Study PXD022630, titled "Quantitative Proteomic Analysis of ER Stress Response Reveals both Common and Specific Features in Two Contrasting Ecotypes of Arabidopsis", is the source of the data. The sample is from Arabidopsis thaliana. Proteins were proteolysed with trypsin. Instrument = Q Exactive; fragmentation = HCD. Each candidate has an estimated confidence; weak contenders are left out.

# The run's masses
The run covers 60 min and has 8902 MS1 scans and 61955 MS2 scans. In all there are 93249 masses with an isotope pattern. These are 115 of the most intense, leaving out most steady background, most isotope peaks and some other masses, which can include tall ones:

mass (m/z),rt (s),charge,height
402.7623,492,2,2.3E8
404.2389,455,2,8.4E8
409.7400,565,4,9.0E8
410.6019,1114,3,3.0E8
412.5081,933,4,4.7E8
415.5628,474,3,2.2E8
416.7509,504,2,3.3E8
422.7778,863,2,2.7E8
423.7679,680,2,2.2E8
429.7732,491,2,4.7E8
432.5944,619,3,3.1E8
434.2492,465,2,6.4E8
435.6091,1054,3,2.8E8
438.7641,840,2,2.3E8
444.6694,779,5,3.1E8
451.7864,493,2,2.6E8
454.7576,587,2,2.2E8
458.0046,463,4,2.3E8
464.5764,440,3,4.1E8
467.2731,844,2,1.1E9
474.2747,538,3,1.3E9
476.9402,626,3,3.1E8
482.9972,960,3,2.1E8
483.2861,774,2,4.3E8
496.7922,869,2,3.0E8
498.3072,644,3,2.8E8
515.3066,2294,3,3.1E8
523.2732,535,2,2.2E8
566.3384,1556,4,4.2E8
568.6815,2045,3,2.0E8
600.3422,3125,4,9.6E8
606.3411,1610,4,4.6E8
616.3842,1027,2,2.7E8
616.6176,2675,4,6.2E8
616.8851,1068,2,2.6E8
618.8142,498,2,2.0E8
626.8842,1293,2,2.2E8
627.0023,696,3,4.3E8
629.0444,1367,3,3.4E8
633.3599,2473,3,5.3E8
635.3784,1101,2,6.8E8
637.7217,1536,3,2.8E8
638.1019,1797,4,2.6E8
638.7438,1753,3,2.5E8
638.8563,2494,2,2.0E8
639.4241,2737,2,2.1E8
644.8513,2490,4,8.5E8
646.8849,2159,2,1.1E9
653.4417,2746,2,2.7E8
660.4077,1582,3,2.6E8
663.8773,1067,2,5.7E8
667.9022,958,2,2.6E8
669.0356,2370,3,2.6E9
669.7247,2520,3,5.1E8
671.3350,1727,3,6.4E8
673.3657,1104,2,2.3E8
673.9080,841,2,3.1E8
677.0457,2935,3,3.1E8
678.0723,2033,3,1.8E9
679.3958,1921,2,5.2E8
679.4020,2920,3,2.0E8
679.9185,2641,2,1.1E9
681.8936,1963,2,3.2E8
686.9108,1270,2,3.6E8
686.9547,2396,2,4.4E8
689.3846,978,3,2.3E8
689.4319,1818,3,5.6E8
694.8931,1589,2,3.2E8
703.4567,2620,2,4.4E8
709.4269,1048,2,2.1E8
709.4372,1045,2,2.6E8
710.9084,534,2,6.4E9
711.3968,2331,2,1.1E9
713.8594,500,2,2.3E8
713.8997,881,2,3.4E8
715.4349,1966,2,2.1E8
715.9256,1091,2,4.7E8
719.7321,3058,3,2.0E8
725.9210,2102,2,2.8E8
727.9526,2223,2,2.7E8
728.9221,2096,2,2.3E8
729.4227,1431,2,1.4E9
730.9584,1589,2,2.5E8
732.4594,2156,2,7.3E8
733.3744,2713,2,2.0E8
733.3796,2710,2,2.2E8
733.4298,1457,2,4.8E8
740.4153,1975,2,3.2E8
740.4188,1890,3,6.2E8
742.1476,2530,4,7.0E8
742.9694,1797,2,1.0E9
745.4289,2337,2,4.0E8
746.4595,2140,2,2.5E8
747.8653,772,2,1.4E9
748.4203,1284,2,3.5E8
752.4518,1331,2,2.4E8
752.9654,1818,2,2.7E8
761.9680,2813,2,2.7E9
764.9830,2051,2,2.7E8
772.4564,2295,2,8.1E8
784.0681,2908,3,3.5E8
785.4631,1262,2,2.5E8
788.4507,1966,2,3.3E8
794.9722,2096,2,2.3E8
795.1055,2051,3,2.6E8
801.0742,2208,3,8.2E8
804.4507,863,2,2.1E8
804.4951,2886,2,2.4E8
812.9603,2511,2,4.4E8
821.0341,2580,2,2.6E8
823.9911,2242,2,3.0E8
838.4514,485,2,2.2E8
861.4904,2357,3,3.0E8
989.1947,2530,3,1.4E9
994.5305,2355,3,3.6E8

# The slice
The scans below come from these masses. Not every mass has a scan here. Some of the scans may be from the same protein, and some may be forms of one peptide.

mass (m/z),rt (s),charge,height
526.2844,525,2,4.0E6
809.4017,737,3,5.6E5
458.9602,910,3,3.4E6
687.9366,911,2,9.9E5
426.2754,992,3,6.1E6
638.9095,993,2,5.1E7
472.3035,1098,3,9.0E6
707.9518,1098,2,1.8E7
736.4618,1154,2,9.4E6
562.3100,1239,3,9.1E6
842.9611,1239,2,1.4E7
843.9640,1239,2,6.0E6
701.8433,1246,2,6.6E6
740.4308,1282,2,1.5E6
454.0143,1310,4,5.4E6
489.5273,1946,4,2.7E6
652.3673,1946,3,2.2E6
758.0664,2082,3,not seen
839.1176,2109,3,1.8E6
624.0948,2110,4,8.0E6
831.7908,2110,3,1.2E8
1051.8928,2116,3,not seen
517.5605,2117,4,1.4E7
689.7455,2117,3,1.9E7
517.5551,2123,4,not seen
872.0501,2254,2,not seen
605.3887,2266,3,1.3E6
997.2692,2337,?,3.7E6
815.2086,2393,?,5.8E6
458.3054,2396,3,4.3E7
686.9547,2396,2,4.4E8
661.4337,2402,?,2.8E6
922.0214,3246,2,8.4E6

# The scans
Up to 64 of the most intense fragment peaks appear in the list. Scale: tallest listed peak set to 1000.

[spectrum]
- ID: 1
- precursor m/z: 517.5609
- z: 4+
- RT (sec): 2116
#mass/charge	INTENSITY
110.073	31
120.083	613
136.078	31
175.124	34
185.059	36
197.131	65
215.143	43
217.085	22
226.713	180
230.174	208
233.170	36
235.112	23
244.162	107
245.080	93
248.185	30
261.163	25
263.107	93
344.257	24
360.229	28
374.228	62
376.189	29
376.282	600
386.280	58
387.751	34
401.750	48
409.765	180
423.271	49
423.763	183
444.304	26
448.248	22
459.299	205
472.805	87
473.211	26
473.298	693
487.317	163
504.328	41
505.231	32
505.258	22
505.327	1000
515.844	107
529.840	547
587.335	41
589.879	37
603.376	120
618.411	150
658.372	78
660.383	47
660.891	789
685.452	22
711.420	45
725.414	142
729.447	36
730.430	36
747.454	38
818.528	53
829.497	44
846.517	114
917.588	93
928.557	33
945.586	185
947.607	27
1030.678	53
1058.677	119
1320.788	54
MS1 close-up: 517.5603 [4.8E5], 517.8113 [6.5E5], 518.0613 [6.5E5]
Suggested sequence: [TMT6plex]-RPYTVVLFDEIEK[TMT6plex], probability 0.95
Protein: Chaperone protein ClpC1, chloroplastic (CLPC1, Q9FI56)
Annotated peaks:
120.083 imm. F
136.078 imm. Y
217.085 int. DE-CO
230.174 cleaved tag
233.170 int. LF-CO
235.112 int. FD-CO
244.162 y2-H2O²⁺
245.080 int. DE
261.163 int. LF
263.107 int. FD
360.229 int. VLF
374.228 b4²⁺
376.189 int. LFD
376.282 y1
386.280 b1
423.763 b5²⁺
459.299 int. VVLF
473.298 b6²⁺
487.317 y2-H2O
505.231 int. LFDE
505.327 y2
529.840 b7²⁺
603.376 b8²⁺
618.411 y3
660.891 b9²⁺
711.420 y10²⁺
725.414 b10²⁺
729.447 y4-H2O
747.454 b4
818.528 a5
829.497 b5-NH3
846.517 b5
917.588 a6
928.557 b6-NH3
945.586 b6
1030.678 a7
1058.677 b7

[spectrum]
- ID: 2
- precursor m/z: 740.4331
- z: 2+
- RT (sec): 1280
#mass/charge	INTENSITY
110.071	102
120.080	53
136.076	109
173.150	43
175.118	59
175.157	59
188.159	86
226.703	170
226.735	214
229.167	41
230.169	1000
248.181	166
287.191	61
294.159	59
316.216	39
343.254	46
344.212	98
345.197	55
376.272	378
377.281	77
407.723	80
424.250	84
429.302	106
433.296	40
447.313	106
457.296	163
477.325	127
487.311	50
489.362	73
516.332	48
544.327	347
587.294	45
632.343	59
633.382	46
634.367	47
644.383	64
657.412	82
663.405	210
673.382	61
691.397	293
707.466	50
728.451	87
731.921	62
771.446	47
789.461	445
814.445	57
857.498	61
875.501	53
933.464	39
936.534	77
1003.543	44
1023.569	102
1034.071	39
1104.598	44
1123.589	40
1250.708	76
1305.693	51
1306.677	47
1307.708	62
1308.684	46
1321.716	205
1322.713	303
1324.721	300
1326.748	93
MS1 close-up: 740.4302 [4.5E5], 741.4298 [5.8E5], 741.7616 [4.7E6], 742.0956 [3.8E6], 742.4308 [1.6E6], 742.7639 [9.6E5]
Suggested sequence: [TMT6plex]-GGLSFPSQTK[TMT6plex], probability 0.90
Protein: Eukaryotic aspartyl protease family protein (F15G16.210, Q9M356)
Annotated peaks:
120.080 imm. F
230.169 cleaved tag
287.191 b1
316.216 a2
344.212 b2
376.272 y1
377.281 y1 isotope
429.302 a3
457.296 b3
477.325 y2
516.332 a4
544.327 b4
663.405 a5
673.382 b5-H2O
691.397 b5
731.921 prec-NH3²⁺
771.446 y5-H2O
789.461 y5
936.534 y6
1003.543 b8
1023.569 y7
1104.598 b9

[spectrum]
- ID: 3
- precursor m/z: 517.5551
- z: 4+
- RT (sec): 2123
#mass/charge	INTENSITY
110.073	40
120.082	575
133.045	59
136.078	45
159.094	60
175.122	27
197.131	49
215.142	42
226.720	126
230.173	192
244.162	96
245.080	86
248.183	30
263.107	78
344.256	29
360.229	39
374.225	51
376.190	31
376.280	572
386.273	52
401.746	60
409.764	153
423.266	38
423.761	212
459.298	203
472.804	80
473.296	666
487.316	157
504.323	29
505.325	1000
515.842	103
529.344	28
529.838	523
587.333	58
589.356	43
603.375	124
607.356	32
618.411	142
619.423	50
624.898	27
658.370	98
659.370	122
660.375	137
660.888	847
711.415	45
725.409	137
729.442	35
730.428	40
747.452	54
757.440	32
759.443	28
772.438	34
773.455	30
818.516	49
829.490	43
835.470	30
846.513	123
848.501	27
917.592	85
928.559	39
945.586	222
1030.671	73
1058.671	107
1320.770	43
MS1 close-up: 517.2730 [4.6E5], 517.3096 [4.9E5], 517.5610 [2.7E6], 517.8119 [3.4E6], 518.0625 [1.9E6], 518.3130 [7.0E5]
The same precursor as scan 1 and at about the same time. The peaks in common include scan 1's b7²⁺, b8²⁺, b9²⁺, b10²⁺, y1, y2, y3 and y10²⁺.
Suggested sequence: [TMT6plex]-RPYTVVLFDEIEK[TMT6plex], probability 0.99
Protein: Chaperone protein ClpC1, chloroplastic (CLPC1, Q9FI56)
Annotated peaks:
120.082 imm. F
136.078 imm. Y
230.173 cleaved tag
244.162 y2-H2O²⁺
245.080 int. DE
263.107 int. FD
360.229 int. VLF
374.225 b4²⁺
376.190 int. LFD
376.280 y1
386.273 b1
423.761 b5²⁺
459.298 int. VVLF
473.296 b6²⁺
487.316 y2-H2O
505.325 y2
529.838 b7²⁺
603.375 b8²⁺
618.411 y3
619.423 y3 isotope
660.888 b9²⁺
711.415 y10²⁺
725.409 b10²⁺
729.442 y4-H2O
747.452 b4
818.516 a5
829.490 b5-NH3
846.513 b5
917.592 a6
928.559 b6-NH3
945.586 b6
1030.671 a7
1058.671 b7
1320.770 b9

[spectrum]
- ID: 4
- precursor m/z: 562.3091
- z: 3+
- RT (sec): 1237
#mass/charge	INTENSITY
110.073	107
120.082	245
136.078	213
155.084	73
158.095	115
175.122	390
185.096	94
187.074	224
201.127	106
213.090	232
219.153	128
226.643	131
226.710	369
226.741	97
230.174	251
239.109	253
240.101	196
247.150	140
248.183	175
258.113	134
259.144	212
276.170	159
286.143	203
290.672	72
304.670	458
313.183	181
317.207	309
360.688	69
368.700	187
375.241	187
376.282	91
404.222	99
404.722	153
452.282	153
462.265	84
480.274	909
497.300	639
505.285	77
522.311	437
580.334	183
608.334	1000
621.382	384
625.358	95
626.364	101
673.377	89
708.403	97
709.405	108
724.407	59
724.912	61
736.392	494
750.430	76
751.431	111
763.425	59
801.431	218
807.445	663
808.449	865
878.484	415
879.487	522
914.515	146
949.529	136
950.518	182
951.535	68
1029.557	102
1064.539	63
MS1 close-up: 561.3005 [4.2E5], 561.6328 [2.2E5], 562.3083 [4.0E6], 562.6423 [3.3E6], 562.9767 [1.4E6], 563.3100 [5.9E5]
Suggested sequence: [TMT6plex]-SYQQAAGEVFVTR, probability 0.99
Protein: Delta-1-pyrroline-5-carboxylate dehydrogenase 12A1, mitochondrial (ALDH12A1, Q8VZC3)
Annotated peaks:
120.082 imm. F
136.078 imm. Y
158.095 y1-NH3
175.122 y1
187.074 int. GE
201.127 int. VT
219.153 int. VF-CO
230.174 cleaved tag
240.101 int. AGE-H2O
247.150 int. VF
258.113 int. AGE
259.144 y2-NH3
276.170 y2
286.143 int. GEV
317.207 b1
375.241 y3
452.282 a2
462.265 b2-H2O
480.274 b2
505.285 y4-NH3
522.311 y4
580.334 a3
608.334 b3
621.382 y5
708.403 a4
736.392 b4
750.430 y6
949.529 y9
1064.539 b8

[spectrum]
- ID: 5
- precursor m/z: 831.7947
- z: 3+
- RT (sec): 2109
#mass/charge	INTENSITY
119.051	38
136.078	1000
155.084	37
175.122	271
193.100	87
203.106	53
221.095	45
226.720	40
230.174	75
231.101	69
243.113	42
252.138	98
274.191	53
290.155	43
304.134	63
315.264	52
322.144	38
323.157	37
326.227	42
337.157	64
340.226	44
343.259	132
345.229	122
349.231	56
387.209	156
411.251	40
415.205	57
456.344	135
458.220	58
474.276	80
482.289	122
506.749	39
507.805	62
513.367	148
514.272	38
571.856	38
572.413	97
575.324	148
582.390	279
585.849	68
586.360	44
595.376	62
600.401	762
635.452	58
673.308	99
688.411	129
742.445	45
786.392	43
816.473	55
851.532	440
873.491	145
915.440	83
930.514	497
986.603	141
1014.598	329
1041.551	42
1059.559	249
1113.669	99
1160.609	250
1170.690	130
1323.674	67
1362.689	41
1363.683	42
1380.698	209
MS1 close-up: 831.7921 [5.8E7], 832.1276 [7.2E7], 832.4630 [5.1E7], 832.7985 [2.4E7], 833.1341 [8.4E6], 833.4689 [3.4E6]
Suggested sequence: [TMT6plex]-LIGSPPGYVGYTEGGQLTEAVR, probability 0.99
Protein: Chaperone protein ClpC1, chloroplastic (CLPC1, Q9FI56) (or a close relative)
Annotated peaks:
136.078 imm. Y
155.084 int. PG
175.122 y1
193.100 int. GY-CO
203.106 int. TE-CO
221.095 int. GY
230.174 cleaved tag
231.101 int. TE
243.113 int. GGQ
252.138 int. PPG
274.191 y2
304.134 int. GYT-H2O
315.264 a1
322.144 int. GYT
343.259 b1
345.229 y3
415.205 int. PPGY
456.344 b2
474.276 y4
513.367 b3
514.272 int. PPGYV
572.413 a4
575.324 y5
582.390 b4-H2O
600.401 b4
688.411 y6
816.473 y7
851.532 b7
873.491 y8
930.514 y9
986.603 a8
1014.598 b8
1041.551 y10-H2O
1059.559 y10
1113.669 b9
1160.609 y11
1170.690 b10
1323.674 y12
1362.689 y13-H2O
1363.683 y13-H2O isotope
1380.698 y13

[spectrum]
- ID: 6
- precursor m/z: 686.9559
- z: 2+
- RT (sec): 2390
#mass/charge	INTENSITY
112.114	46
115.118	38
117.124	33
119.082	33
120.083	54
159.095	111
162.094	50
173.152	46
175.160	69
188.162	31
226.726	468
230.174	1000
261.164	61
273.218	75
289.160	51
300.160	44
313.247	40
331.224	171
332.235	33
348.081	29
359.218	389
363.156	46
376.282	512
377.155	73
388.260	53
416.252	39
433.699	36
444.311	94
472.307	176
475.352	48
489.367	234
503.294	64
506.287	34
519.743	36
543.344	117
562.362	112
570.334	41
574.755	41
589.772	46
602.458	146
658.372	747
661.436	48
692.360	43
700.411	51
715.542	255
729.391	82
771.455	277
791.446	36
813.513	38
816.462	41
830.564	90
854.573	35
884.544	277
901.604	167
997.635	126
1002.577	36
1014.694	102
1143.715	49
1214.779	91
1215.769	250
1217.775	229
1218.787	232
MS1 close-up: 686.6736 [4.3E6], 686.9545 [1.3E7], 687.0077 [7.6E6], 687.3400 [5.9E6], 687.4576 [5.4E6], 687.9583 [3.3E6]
Suggested sequence: [TMT6plex]-EIADILLK[TMT6plex], probability 0.99
Protein: Chaperone protein ClpC1, chloroplastic (CLPC1, Q9FI56)
Annotated peaks:
230.174 cleaved tag
300.160 int. IAD
331.224 a1
359.218 b1
376.282 y1
444.311 a2
472.307 b2
489.367 y2
543.344 b3
602.458 y3
658.372 b4
715.542 y4
771.455 b5
830.564 y5
884.544 b6
901.604 y6
997.635 b7
1014.694 y7

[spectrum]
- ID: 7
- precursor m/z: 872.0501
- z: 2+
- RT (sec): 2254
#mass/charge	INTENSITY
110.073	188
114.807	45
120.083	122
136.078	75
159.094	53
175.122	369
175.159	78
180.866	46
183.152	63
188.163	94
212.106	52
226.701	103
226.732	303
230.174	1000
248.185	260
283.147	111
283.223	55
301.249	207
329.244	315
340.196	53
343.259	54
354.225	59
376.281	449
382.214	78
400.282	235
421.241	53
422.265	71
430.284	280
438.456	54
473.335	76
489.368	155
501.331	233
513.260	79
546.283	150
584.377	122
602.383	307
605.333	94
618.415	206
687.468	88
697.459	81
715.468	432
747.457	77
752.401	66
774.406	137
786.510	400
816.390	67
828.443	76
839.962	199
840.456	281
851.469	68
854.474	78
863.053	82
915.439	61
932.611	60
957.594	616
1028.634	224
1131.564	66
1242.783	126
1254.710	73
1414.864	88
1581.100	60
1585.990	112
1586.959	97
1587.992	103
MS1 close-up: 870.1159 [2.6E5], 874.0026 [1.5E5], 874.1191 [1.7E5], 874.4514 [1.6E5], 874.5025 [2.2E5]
Suggested sequence: [TMT6plex]-VATTLAPLEEIK[TMT6plex], probability 0.99
Protein: Protein POST-ILLUMINATION CHLOROPHYLL FLUORESCENCE INCREASE, chloroplastic (PIFI, Q9LVZ5)
Annotated peaks:
230.174 cleaved tag
301.249 a1
329.244 b1
340.196 int. PLE
376.281 y1
400.282 b2
473.335 a3
489.368 y2
501.331 b3
584.377 b4-H2O
602.383 b4
618.415 y3
687.468 a5
697.459 b5-H2O
715.468 b5
747.457 y4
786.510 b6
863.053 prec-H2O²⁺
957.594 y6
1028.634 y7
1242.783 y9
1414.864 y11

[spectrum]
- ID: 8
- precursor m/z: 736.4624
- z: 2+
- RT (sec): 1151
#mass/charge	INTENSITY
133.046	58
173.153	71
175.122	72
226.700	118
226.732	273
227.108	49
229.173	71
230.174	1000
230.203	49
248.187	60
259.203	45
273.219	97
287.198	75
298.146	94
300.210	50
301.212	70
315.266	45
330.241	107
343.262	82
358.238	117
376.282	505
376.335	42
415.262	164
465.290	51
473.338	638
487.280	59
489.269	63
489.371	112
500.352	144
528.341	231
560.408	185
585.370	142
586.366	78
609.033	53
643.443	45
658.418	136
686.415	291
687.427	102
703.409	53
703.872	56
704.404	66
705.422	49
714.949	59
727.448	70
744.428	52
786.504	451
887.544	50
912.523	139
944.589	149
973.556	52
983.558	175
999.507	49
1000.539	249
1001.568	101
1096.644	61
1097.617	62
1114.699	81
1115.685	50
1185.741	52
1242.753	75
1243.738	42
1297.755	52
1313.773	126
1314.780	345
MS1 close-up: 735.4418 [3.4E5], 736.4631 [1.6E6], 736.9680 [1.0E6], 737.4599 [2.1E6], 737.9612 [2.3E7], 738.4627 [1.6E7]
Suggested sequence: [TMT6plex]-GAGIGTPEAIK[TMT6plex], probability 0.99
Protein: Delta-1-pyrroline-5-carboxylate dehydrogenase 12A1, mitochondrial (ALDH12A1, Q8VZC3)
Annotated peaks:
230.174 cleaved tag
259.203 a1
287.198 b1
298.146 int. PEA
330.241 a2
358.238 b2
376.282 y1
415.262 b3
489.371 y2
500.352 a4
528.341 b4
560.408 y3
585.370 b5
586.366 b5 isotope
658.418 a6
686.415 b6
687.427 b6 isotope
727.448 prec-H2O²⁺
786.504 y5
887.544 y6
912.523 b8
944.589 y7
983.558 b9
1096.644 b10
1114.699 y9
1115.685 y9 isotope
1185.741 y10

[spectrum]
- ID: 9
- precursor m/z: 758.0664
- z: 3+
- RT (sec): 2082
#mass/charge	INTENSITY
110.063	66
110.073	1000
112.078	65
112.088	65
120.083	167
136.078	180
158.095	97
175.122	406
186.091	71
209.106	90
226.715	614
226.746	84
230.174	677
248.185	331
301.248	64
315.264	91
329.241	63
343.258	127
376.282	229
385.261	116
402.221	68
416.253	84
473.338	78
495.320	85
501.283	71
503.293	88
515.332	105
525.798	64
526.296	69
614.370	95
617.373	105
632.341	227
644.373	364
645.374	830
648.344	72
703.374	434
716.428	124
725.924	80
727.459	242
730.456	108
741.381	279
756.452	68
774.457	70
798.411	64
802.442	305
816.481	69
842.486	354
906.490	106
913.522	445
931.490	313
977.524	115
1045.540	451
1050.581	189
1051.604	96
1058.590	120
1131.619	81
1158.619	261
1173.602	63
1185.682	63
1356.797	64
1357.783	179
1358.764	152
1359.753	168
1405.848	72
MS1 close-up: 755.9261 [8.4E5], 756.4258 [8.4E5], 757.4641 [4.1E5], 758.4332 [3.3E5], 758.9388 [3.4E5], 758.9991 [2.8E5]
Suggested sequence: [TMT6plex]-IC[Carbamidomethyl]EAVENLHADLLVM[Oxidation]GSR, probability 0.99
Protein: F21M12.12 protein (F21M12.12, O04495)
Annotated peaks:
110.073 imm. H
112.088 imm. R-NH3
158.095 y1-NH3
175.122 y1
230.174 cleaved tag
315.264 a1
343.258 b1
402.221 y4-CH4SO
501.283 y5-CH4SO
503.293 b2
614.370 y6-CH4SO
632.341 b3
648.344 b9²⁺
703.374 b4
727.459 y7-CH4SO
741.381 b11²⁺
774.457 a5
802.442 b5
842.486 y8-CH4SO
906.490 y8
913.522 y9-CH4SO
931.490 b6
977.524 y9
1045.540 b7
1050.581 y10-CH4SO
1158.619 b8

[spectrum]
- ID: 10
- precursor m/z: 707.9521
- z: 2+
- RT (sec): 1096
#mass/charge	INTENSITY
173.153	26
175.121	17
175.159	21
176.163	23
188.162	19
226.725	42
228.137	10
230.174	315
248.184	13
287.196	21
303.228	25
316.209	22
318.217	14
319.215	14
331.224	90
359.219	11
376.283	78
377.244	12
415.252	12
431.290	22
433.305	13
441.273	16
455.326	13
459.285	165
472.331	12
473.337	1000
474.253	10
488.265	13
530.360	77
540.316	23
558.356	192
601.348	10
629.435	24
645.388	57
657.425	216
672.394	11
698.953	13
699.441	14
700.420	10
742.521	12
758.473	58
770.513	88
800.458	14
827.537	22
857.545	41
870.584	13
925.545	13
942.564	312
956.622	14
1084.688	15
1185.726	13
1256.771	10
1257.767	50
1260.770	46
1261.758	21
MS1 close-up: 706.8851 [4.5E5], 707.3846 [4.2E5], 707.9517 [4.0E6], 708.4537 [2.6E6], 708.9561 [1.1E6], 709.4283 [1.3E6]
Suggested sequence: [TMT6plex]-TQVVIGDPK[TMT6plex], probability 0.99
Protein: F21M12.12 protein (F21M12.12, O04495)
Annotated peaks:
228.137 int. QV
230.174 cleaved tag
303.228 a1
331.224 b1
376.283 y1
431.290 a2
441.273 b2-H2O
455.326 y2-H2O
459.285 b2
473.337 y2
530.360 a3
558.356 b3
629.435 a4
645.388 y4
657.425 b4
699.441 prec-NH3²⁺
742.521 a5
758.473 y5
770.513 b5
827.537 b6
857.545 y6
925.545 b7-NH3
942.564 b7
956.622 y7

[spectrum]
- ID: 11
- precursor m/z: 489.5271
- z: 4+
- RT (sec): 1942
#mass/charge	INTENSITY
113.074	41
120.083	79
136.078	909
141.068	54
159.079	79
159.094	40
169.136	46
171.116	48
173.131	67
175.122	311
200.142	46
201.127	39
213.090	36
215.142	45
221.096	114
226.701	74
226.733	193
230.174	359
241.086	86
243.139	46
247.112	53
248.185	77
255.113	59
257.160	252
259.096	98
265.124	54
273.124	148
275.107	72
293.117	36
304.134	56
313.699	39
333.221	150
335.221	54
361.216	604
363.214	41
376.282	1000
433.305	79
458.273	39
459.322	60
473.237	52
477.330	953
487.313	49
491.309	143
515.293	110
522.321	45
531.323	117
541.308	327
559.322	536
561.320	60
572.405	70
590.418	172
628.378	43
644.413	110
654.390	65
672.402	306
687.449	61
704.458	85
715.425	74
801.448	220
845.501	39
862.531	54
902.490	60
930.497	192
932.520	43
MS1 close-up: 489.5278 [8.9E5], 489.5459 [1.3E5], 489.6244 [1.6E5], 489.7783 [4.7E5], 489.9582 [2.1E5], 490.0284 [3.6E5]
Suggested sequence: [TMT6plex]-MPTLEEYGTNLTK[TMT6plex], probability 0.99
Protein: Chaperone protein ClpC1, chloroplastic (CLPC1, Q9FI56) (or a close relative)
Annotated peaks:
136.078 imm. Y
141.068 int. GT-H2O
159.079 int. GT
215.142 int. TL
221.096 int. YG
230.174 cleaved tag
241.086 int. EE-H2O
243.139 int. LE
255.113 int. GTN-H2O
259.096 int. EE
265.124 int. EY-CO
273.124 int. GTN
275.107 int. EY-H2O
293.117 int. EY
333.221 a1
361.216 b1
376.282 y1
458.273 b2
459.322 y2-H2O
473.237 int. TLEE
477.330 y2
531.323 a3
541.308 b3-H2O
559.322 b3
572.405 y3-H2O
590.418 y3
644.413 a4
654.390 b4-H2O
672.402 b4
704.458 y4
801.448 b5
845.501 y6-NH3
862.531 y6
902.490 a6
930.497 b6

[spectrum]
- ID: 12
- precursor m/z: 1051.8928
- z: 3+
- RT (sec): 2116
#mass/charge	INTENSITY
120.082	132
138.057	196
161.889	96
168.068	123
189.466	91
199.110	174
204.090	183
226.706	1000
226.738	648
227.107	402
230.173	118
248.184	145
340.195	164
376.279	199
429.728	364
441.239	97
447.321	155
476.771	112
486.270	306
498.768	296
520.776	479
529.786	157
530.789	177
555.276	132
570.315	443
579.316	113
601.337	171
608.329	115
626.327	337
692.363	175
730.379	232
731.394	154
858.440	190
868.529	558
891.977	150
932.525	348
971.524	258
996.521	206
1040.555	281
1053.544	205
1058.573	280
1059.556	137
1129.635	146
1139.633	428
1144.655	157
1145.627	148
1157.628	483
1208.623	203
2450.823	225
Suggested sequence: [TMT6plex]-AYHEQLSVPEITNAVFEPASM[Oxidation]M[Oxidation]AK[TMT6plex], probability 0.90
Protein: Tubulin alpha-5 chain (TUBA5, B9DHQ0)
Annotated peaks:
120.082 imm. F
199.110 int. PE-CO
227.107 int. PE
230.173 cleaved tag
340.195 int. PEI
376.279 y1
429.728 b5²⁺
441.239 y6-H2O²⁺
447.321 y2
486.270 b6²⁺
498.768 y7²⁺
520.776 b7-H2O²⁺
529.786 b7²⁺
555.276 int. PEITN
570.315 b8-H2O²⁺
579.316 b8²⁺
601.337 b3
626.327 int. PEITNA
692.363 b10²⁺
730.379 b4
731.394 b4 isotope
858.440 b5
891.977 b14²⁺
932.525 b15-H2O²⁺
971.524 b6
996.521 y7
1040.555 b7-H2O
1058.573 b7
1129.635 a8
1139.633 b8-H2O
1157.628 b8
1208.623 y9-CH4SO

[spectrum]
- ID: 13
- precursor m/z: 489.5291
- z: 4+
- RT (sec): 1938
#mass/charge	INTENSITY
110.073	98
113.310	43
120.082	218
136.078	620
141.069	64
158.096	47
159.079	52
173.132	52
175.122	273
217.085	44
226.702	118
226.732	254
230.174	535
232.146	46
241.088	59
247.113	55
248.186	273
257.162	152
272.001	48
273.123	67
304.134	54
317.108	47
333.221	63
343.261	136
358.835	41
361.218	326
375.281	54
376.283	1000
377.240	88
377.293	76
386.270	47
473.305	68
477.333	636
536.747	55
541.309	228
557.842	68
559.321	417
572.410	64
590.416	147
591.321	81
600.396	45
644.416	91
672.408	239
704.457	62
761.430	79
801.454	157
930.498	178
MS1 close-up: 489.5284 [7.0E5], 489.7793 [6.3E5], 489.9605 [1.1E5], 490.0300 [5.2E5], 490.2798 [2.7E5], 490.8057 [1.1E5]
The same precursor as scan 11 and at about the same time. Shared peaks include scan 11's b3, b4, b5, b6, y1, y2, y3 and y4.
Suggested sequence: [TMT6plex]-MPTLEEYGTNLTK[TMT6plex], probability 0.99
Protein: Chaperone protein ClpC1, chloroplastic (CLPC1, Q9FI56) (or a close relative)
Annotated peaks:
136.078 imm. Y
141.069 int. GT-H2O
159.079 int. GT
230.174 cleaved tag
273.123 int. GTN
333.221 a1
361.218 b1
376.283 y1
377.293 y1 isotope
477.333 y2
541.309 b3-H2O
559.321 b3
572.410 y3-H2O
590.416 y3
644.416 a4
672.408 b4
704.457 y4
801.454 b5
930.498 b6

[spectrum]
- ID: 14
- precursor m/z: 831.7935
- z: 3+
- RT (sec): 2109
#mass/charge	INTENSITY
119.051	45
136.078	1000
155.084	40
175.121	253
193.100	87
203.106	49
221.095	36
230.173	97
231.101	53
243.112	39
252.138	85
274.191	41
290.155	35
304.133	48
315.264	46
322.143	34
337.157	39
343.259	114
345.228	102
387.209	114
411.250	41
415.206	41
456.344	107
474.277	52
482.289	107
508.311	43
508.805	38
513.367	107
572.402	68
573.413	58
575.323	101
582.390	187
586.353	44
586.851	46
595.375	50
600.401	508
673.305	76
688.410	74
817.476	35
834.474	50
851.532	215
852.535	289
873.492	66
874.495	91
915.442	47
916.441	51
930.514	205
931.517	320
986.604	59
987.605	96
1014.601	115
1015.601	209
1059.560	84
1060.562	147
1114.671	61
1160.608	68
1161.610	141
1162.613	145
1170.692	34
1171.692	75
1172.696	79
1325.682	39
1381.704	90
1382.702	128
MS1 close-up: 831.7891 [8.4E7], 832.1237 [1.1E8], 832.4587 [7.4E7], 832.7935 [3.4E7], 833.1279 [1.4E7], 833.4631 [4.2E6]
Same precursor as scan 5 and at about the same time. The peaks in common include that scan's y3, y4, y5, y6, y8, y9, y10 and y11.
Suggested sequence: [TMT6plex]-LIGSPPGYVGYTEGGQLTEAVR, probability 0.99
Protein: Chaperone protein ClpC1, chloroplastic (CLPC1, Q9FI56) (or a close relative)
Annotated peaks:
136.078 imm. Y
155.084 int. PG
175.121 y1
193.100 int. GY-CO
203.106 int. TE-CO
221.095 int. GY
230.173 cleaved tag
231.101 int. TE
243.112 int. GGQ
252.138 int. PPG
274.191 y2
304.133 int. GYT-H2O
315.264 a1
322.143 int. GYT
343.259 b1
345.228 y3
415.206 int. PPGY
456.344 b2
474.277 y4
513.367 b3
572.402 a4
575.323 y5
582.390 b4-H2O
600.401 b4
688.410 y6
851.532 b7
873.492 y8
930.514 y9
986.604 a8
1014.601 b8
1059.560 y10
1160.608 y11
1170.692 b10

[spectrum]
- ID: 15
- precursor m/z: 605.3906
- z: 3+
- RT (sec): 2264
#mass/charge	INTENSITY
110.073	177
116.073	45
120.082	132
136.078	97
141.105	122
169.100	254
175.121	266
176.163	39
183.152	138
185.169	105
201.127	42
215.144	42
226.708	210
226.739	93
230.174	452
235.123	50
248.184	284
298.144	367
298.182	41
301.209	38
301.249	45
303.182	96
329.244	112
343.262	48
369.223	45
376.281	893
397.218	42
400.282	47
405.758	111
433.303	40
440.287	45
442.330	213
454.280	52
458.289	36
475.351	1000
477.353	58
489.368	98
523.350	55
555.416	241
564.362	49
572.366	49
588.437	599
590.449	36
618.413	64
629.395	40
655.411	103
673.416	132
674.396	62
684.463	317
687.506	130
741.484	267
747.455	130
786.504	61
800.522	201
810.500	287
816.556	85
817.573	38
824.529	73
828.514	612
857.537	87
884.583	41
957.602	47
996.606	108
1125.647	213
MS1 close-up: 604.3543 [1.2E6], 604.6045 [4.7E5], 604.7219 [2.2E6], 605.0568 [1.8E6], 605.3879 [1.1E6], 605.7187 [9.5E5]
Against scan 7, this peptide measures about 71.06 Da heavier. Recurring here: scan 7's y1, y2, y3, y4 and y6.
Suggested sequence: [TMT6plex]-AVATTLAPLEEIK[TMT6plex], probability 0.90
Protein: Protein POST-ILLUMINATION CHLOROPHYLL FLUORESCENCE INCREASE, chloroplastic (PIFI, Q9LVZ5)
Annotated peaks:
230.174 cleaved tag
301.209 b1
376.281 y1
400.282 b2
489.368 y2
572.366 b4
618.413 y3
655.411 b5-H2O
673.416 b5
747.455 y4
786.504 b6
857.537 b7
957.602 y6

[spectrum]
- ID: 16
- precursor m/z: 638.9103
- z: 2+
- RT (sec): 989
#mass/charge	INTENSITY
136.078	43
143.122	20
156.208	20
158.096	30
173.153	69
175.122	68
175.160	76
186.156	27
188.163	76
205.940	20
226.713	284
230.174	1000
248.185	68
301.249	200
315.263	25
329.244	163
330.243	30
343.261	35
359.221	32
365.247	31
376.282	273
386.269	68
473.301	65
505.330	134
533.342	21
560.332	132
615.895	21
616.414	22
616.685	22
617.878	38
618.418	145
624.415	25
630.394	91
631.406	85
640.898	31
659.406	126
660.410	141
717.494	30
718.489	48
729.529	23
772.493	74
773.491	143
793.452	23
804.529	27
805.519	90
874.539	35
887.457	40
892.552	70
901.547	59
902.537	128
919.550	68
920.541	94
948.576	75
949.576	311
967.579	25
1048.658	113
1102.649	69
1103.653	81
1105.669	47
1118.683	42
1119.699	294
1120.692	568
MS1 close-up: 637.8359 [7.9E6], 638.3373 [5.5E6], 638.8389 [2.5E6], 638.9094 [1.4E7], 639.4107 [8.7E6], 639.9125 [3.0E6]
Suggested sequence: [TMT6plex]-VGSSVIEK[TMT6plex], probability 0.99
Protein: Chaperone protein ClpC1, chloroplastic (CLPC1, Q9FI56) (or a close relative)
Annotated peaks:
230.174 cleaved tag
301.249 a1
329.244 b1
330.243 b1 isotope
376.282 y1
386.269 b2
473.301 b3
505.330 y2
560.332 b4
618.418 y3
630.394 prec-NH3²⁺
631.406 a5
659.406 b5
717.494 y4
772.493 b6
804.529 y5
874.539 y6-NH3
901.547 b7
948.576 y7

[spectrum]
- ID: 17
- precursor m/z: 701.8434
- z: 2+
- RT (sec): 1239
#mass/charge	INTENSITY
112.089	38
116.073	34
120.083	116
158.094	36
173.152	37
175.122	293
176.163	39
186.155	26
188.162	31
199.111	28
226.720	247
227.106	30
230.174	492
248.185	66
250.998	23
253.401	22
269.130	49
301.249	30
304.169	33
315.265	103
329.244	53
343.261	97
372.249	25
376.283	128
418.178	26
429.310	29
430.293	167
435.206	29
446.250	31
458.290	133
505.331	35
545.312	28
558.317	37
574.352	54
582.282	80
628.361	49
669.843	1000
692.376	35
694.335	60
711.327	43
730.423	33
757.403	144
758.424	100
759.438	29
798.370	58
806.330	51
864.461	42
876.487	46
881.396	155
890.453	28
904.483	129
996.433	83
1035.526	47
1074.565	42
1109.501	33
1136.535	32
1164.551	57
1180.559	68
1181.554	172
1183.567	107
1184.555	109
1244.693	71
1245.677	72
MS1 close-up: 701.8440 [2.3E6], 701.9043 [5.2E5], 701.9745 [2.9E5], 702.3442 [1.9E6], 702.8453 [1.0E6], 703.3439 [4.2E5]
Suggested sequence: [TMT6plex]-LDM[Oxidation]SEFMER, probability 0.99
Protein: Chaperone protein ClpC1, chloroplastic (CLPC1, Q9FI56) (or a close relative)
Annotated peaks:
112.089 imm. R-NH3
120.083 imm. F
158.094 y1-NH3
175.122 y1
230.174 cleaved tag
304.169 y2
315.265 a1
343.261 b1
418.178 y3-NH3
430.293 a2
435.206 y3
458.290 b2
582.282 y4
628.361 b4-CH4SO
669.843 prec-CH4SO²⁺
692.376 b4
711.327 y5
757.403 b5-CH4SO
798.370 y6
881.396 y7-CH4SO
904.483 b6-CH4SO
996.433 y8-CH4SO
1035.526 b7-CH4SO

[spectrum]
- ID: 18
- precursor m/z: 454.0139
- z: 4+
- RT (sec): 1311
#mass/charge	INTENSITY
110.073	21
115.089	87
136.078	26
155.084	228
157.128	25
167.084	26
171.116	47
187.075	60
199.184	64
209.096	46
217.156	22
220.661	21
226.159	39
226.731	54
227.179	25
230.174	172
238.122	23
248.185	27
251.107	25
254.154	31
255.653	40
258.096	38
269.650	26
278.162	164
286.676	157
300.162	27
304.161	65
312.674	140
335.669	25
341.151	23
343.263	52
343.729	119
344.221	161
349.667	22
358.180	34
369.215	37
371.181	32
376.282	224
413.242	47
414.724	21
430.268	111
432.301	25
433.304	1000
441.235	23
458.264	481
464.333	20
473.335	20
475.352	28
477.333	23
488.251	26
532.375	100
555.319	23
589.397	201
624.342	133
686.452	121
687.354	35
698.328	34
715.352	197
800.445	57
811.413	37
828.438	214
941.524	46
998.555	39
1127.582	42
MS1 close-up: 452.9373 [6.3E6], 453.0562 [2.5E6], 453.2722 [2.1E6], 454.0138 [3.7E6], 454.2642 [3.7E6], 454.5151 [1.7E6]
Suggested sequence: [TMT6plex]-NNPC[Carbamidomethyl]LIGEPGVGK[TMT6plex], probability 0.99
Protein: Chaperone protein ClpC1, chloroplastic (CLPC1, Q9FI56) (or a close relative)
Annotated peaks:
155.084 int. PG
171.116 int. IG
187.075 int. GE
199.184 int. LI-CO
217.156 y2²⁺
227.179 int. LI
230.174 cleaved tag
254.154 int. PGV
258.096 int. PC[Carbamidomethyl]
300.162 int. IGE
341.151 int. GEPG
343.729 y5²⁺
344.221 b1
371.181 int. PC[Carbamidomethyl]L
376.282 y1
413.242 int. LIGE
430.268 a2
433.304 y2
441.235 b2-NH3
458.264 b2
532.375 y3
555.319 b3
589.397 y4
686.452 y5
687.354 a4
698.328 b4-NH3
715.352 b4
800.445 a5
811.413 b5-NH3
828.438 b5
941.524 b6
998.555 b7
1127.582 b8

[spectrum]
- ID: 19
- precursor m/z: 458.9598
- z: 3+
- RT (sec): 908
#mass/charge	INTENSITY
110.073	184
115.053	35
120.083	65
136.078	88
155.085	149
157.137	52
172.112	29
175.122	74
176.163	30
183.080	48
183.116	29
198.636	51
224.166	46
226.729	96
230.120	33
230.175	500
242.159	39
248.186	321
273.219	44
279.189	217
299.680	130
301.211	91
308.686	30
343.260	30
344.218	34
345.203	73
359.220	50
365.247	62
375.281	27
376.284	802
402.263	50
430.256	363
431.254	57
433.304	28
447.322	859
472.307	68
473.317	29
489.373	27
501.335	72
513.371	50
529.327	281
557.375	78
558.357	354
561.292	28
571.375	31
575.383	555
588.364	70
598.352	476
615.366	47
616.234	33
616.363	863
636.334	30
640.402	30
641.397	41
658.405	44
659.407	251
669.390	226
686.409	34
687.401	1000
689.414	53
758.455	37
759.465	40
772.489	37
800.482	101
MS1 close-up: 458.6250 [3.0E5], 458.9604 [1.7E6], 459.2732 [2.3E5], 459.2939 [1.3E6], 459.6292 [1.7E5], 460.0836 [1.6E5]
Suggested sequence: [TMT6plex]-AEVSAIQAK[TMT6plex], probability 0.99
Protein: Chaperone protein ClpC1, chloroplastic (CLPC1, Q9FI56)
Annotated peaks:
224.166 y2²⁺
230.175 cleaved tag
242.159 int. IQ
273.219 a1
301.211 b1
376.284 y1
402.263 a2
430.256 b2
431.254 b2 isotope
447.322 y2
473.317 y7²⁺
501.335 a3
529.327 b3
557.375 y3-H2O
558.357 y3-NH3
575.383 y3
588.364 a4
598.352 b4-H2O
616.363 b4
659.407 a5
669.390 b5-H2O
687.401 b5
772.489 a6
800.482 b6

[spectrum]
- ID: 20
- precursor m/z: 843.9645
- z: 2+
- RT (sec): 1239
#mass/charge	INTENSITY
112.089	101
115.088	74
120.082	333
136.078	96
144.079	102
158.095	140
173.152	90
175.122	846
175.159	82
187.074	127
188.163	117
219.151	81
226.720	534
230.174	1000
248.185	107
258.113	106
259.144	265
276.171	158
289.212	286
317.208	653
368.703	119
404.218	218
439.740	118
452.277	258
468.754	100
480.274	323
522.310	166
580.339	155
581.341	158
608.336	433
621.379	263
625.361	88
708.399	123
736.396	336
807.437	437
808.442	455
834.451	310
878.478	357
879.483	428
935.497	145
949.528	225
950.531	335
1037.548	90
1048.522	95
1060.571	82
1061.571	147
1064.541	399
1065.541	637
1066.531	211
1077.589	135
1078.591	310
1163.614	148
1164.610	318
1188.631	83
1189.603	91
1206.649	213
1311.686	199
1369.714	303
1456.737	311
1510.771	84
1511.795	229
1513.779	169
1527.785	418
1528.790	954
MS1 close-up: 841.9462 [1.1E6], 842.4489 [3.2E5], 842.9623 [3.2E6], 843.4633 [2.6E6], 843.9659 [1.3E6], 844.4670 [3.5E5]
Suggested sequence: [TMT6plex]-SYQQAAGEVFVTR isolated at M+2, probability 0.99
Protein: Delta-1-pyrroline-5-carboxylate dehydrogenase 12A1, mitochondrial (ALDH12A1, Q8VZC3)
Annotated peaks:
112.089 imm. R-NH3
120.082 imm. F
136.078 imm. Y
158.095 y1-NH3
175.122 y1
187.074 int. GE
230.174 cleaved tag
258.113 int. AGE
259.144 y2-NH3
276.171 y2
289.212 a1
317.208 b1
439.740 y8²⁺
452.277 a2
480.274 b2
522.310 y4
580.339 a3
581.341 a3 isotope
608.336 b3
621.379 y5
708.399 a4
736.396 b4
807.437 b5
808.442 b5 isotope
834.451 prec-NH3²⁺
878.478 b6
879.483 b6 isotope
935.497 b7
949.528 y9
950.531 y9 isotope
1060.571 y10-NH3
1061.571 y10-NH3 isotope
1064.541 b8
1065.541 b8 isotope
1066.531 b8 2nd isotope
1077.589 y10
1078.591 y10 isotope
1163.614 b9
1164.610 b9 isotope
1188.631 y11-NH3

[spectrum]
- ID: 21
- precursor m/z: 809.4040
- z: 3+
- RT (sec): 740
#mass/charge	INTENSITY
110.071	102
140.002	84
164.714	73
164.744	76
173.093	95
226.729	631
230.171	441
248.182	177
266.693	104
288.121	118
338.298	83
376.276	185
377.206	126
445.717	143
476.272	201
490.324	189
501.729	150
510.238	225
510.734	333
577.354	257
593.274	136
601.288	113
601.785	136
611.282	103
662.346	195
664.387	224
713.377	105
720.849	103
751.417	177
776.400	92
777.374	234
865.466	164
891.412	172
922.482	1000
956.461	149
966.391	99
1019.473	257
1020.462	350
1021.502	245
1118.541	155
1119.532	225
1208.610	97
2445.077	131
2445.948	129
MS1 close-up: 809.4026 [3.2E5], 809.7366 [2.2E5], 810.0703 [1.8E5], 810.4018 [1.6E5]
Suggested sequence: [TMT6plex]-M[Oxidation]VGEN[Deamidated]NEVTANVGGGSSSNK[TMT6plex], probability 0.55; else [TMT6plex]-M[Oxidation]VGENN[Deamidated]EVTANVGGGSSSNK[TMT6plex], probability 0.25; else [TMT6plex]-M[Oxidation]VGENNEVTAN[Deamidated]VGGGSSSNK[TMT6plex], probability 0.05; else other, probability 0.15
Localization is not certain.
Protein: Chaperone protein ClpC1, chloroplastic (CLPC1, Q9FI56)
Annotated peaks (best match):
173.093 int. TA
230.171 cleaved tag
376.276 y1
377.206 b1
476.272 b2
490.324 y2
577.354 y3
662.346 b4
664.387 y4
713.377 b5-CH4SO
751.417 y5
777.374 b5
865.466 y7
891.412 b6
922.482 y8
956.461 b7-CH4SO
1020.462 b7
1118.541 y10-NH3
1119.532 b8

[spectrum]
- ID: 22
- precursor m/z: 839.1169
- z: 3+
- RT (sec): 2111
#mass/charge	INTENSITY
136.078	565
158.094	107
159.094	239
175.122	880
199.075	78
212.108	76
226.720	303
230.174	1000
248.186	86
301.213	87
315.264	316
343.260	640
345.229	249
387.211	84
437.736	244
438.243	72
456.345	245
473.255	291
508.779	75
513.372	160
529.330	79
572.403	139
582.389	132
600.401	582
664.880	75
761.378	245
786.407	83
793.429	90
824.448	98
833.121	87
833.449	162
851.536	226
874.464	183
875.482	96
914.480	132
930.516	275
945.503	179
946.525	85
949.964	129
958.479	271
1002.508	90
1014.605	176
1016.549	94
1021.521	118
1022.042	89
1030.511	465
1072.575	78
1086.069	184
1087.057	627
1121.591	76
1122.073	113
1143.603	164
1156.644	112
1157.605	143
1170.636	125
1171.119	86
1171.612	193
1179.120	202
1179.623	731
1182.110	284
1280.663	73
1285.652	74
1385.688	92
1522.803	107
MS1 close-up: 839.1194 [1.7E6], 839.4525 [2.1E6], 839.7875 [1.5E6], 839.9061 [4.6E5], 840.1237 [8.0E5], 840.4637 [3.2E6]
Suggested sequence: [TMT6plex]-LIGSPPGYVGYTEGGQLTEAVR plus a sodium ion in place of a proton (+21.982 Da), site not determined, probability 0.40; else other, probability 0.60
Protein: Chaperone protein ClpC1, chloroplastic (CLPC1, Q9FI56) (or a close relative), if the peptide is right
Annotated peaks:
136.078 imm. Y
158.094 y1-NH3
175.122 y1
230.174 cleaved tag
315.264 a1
343.260 b1
345.229 y3
456.345 b2
513.372 b3
572.403 a4
582.389 b4-H2O
600.401 b4
833.121 prec-H2O³⁺
833.449 prec-NH3³⁺
851.536 b7
930.516 y9
949.964 y18-NH3²⁺
958.479 y18²⁺
1014.605 b8
1021.521 y20-H2O²⁺
1030.511 y20²⁺
1087.057 y21²⁺

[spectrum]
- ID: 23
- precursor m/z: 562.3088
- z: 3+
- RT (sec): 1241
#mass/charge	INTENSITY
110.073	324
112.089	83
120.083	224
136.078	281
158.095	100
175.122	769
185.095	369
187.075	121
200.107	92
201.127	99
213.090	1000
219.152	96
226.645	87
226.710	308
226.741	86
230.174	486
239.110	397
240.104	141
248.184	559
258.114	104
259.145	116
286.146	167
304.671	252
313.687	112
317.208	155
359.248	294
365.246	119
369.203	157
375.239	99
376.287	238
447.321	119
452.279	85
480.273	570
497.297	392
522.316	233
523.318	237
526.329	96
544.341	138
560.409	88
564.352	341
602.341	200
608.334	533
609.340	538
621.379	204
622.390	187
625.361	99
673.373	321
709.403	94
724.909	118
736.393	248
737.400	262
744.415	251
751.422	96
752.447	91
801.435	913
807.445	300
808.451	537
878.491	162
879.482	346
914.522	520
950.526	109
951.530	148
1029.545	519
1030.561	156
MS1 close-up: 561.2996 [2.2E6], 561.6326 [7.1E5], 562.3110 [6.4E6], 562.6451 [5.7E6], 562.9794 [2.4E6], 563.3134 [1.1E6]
Same precursor as scan 4 and at about the same time. Shared peaks include scan 4's b1, b2, b3, b4, y1, y3, y4 and y5.
Suggested sequence: [TMT6plex]-SYQQAAGEVFVTR, probability 0.99
Protein: Delta-1-pyrroline-5-carboxylate dehydrogenase 12A1, mitochondrial (ALDH12A1, Q8VZC3)
Annotated peaks:
112.089 imm. R-NH3
120.083 imm. F
136.078 imm. Y
158.095 y1-NH3
175.122 y1
200.107 int. AAG
230.174 cleaved tag
240.104 int. AGE-H2O
258.114 int. AGE
259.145 y2-NH3
286.146 int. GEV
317.208 b1
375.239 y3
452.279 a2
480.273 b2
522.316 y4
608.334 b3
621.379 y5
736.393 b4
807.445 b5

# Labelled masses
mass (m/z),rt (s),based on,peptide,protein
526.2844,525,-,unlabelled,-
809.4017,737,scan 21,[TMT6plex]-M[Oxidation]VGEN[Deamidated]NEVTANVGGGSSSNK[TMT6plex] (site uncertain),CLPC1
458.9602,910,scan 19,[TMT6plex]-AEVSAIQAK[TMT6plex],CLPC1
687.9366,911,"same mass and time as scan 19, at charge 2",[TMT6plex]-AEVSAIQAK[TMT6plex],CLPC1
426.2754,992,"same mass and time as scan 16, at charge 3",[TMT6plex]-VGSSVIEK[TMT6plex],CLPC1 (or a close relative)
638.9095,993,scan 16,[TMT6plex]-VGSSVIEK[TMT6plex],CLPC1 (or a close relative)
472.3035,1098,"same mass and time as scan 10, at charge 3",[TMT6plex]-TQVVIGDPK[TMT6plex],F21M12.12
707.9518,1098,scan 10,[TMT6plex]-TQVVIGDPK[TMT6plex],F21M12.12
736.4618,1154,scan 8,[TMT6plex]-GAGIGTPEAIK[TMT6plex],ALDH12A1
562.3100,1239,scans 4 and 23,[TMT6plex]-SYQQAAGEVFVTR,ALDH12A1
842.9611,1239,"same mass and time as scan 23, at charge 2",[TMT6plex]-SYQQAAGEVFVTR,ALDH12A1
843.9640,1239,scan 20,[TMT6plex]-SYQQAAGEVFVTR isolated at M+2,ALDH12A1
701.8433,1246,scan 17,[TMT6plex]-LDM[Oxidation]SEFMER,CLPC1 (or a close relative)
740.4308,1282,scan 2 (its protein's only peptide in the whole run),[TMT6plex]-GGLSFPSQTK[TMT6plex],F15G16.210 (rests on one peptide)
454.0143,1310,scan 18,[TMT6plex]-NNPC[Carbamidomethyl]LIGEPGVGK[TMT6plex],CLPC1 (or a close relative)
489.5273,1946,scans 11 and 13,[TMT6plex]-MPTLEEYGTNLTK[TMT6plex],CLPC1 (or a close relative)
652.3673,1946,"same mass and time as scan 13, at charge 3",[TMT6plex]-MPTLEEYGTNLTK[TMT6plex],CLPC1 (or a close relative)
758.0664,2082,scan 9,[TMT6plex]-IC[Carbamidomethyl]EAVENLHADLLVM[Oxidation]GSR,F21M12.12
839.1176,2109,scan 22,"[TMT6plex]-LIGSPPGYVGYTEGGQLTEAVR, carrying a sodium ion in place of a proton (+21.982 Da) at an undetermined site (only a guess)","CLPC1 (or a close relative), if the peptide is right"
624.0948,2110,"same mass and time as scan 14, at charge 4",[TMT6plex]-LIGSPPGYVGYTEGGQLTEAVR,CLPC1 (or a close relative)
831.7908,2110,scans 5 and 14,[TMT6plex]-LIGSPPGYVGYTEGGQLTEAVR,CLPC1 (or a close relative)
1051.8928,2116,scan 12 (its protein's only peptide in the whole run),[TMT6plex]-AYHEQLSVPEITNAVFEPASM[Oxidation]M[Oxidation]AK[TMT6plex],TUBA5 (rests on one peptide)
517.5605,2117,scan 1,[TMT6plex]-RPYTVVLFDEIEK[TMT6plex],CLPC1
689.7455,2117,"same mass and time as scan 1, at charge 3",[TMT6plex]-RPYTVVLFDEIEK[TMT6plex],CLPC1
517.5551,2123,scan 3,[TMT6plex]-RPYTVVLFDEIEK[TMT6plex],CLPC1
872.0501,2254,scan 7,[TMT6plex]-VATTLAPLEEIK[TMT6plex],PIFI
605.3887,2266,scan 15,[TMT6plex]-AVATTLAPLEEIK[TMT6plex],PIFI
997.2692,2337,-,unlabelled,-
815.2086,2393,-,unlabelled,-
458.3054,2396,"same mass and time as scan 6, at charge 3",[TMT6plex]-EIADILLK[TMT6plex],CLPC1
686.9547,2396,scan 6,[TMT6plex]-EIADILLK[TMT6plex],CLPC1
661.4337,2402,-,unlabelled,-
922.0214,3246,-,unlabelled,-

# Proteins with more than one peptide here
- Scans 1, 3, 5, 6, 11, 13, 14, 16, 17, 18, 19 and 21: 9 peptides of Chaperone protein ClpC1, chloroplastic (CLPC1, Q9FI56). These scans cover residues 234-266, 296-308, 545-553, 672-680, 686-707, 709-721, 760-767 and 824-831 of its 929 residues. 5 of the peptides could also come from a close relative. Scan 22 may belong here too.
- Scans 4, 8, 20 and 23: 2 peptides of Delta-1-pyrroline-5-carboxylate dehydrogenase 12A1, mitochondrial (ALDH12A1, Q8VZC3). These scans cover residues 149-161 and 520-530 of its 556 residues.
- Scans 7 and 15: 2 peptides of Protein POST-ILLUMINATION CHLOROPHYLL FLUORESCENCE INCREASE, chloroplastic (PIFI, Q9LVZ5). These scans cover residues 48-60 of its 268 residues.
- Scans 9 and 10: 2 peptides of F21M12.12 protein (F21M12.12, O04495). These scans cover residues 110-118 and 121-138 of its 174 residues.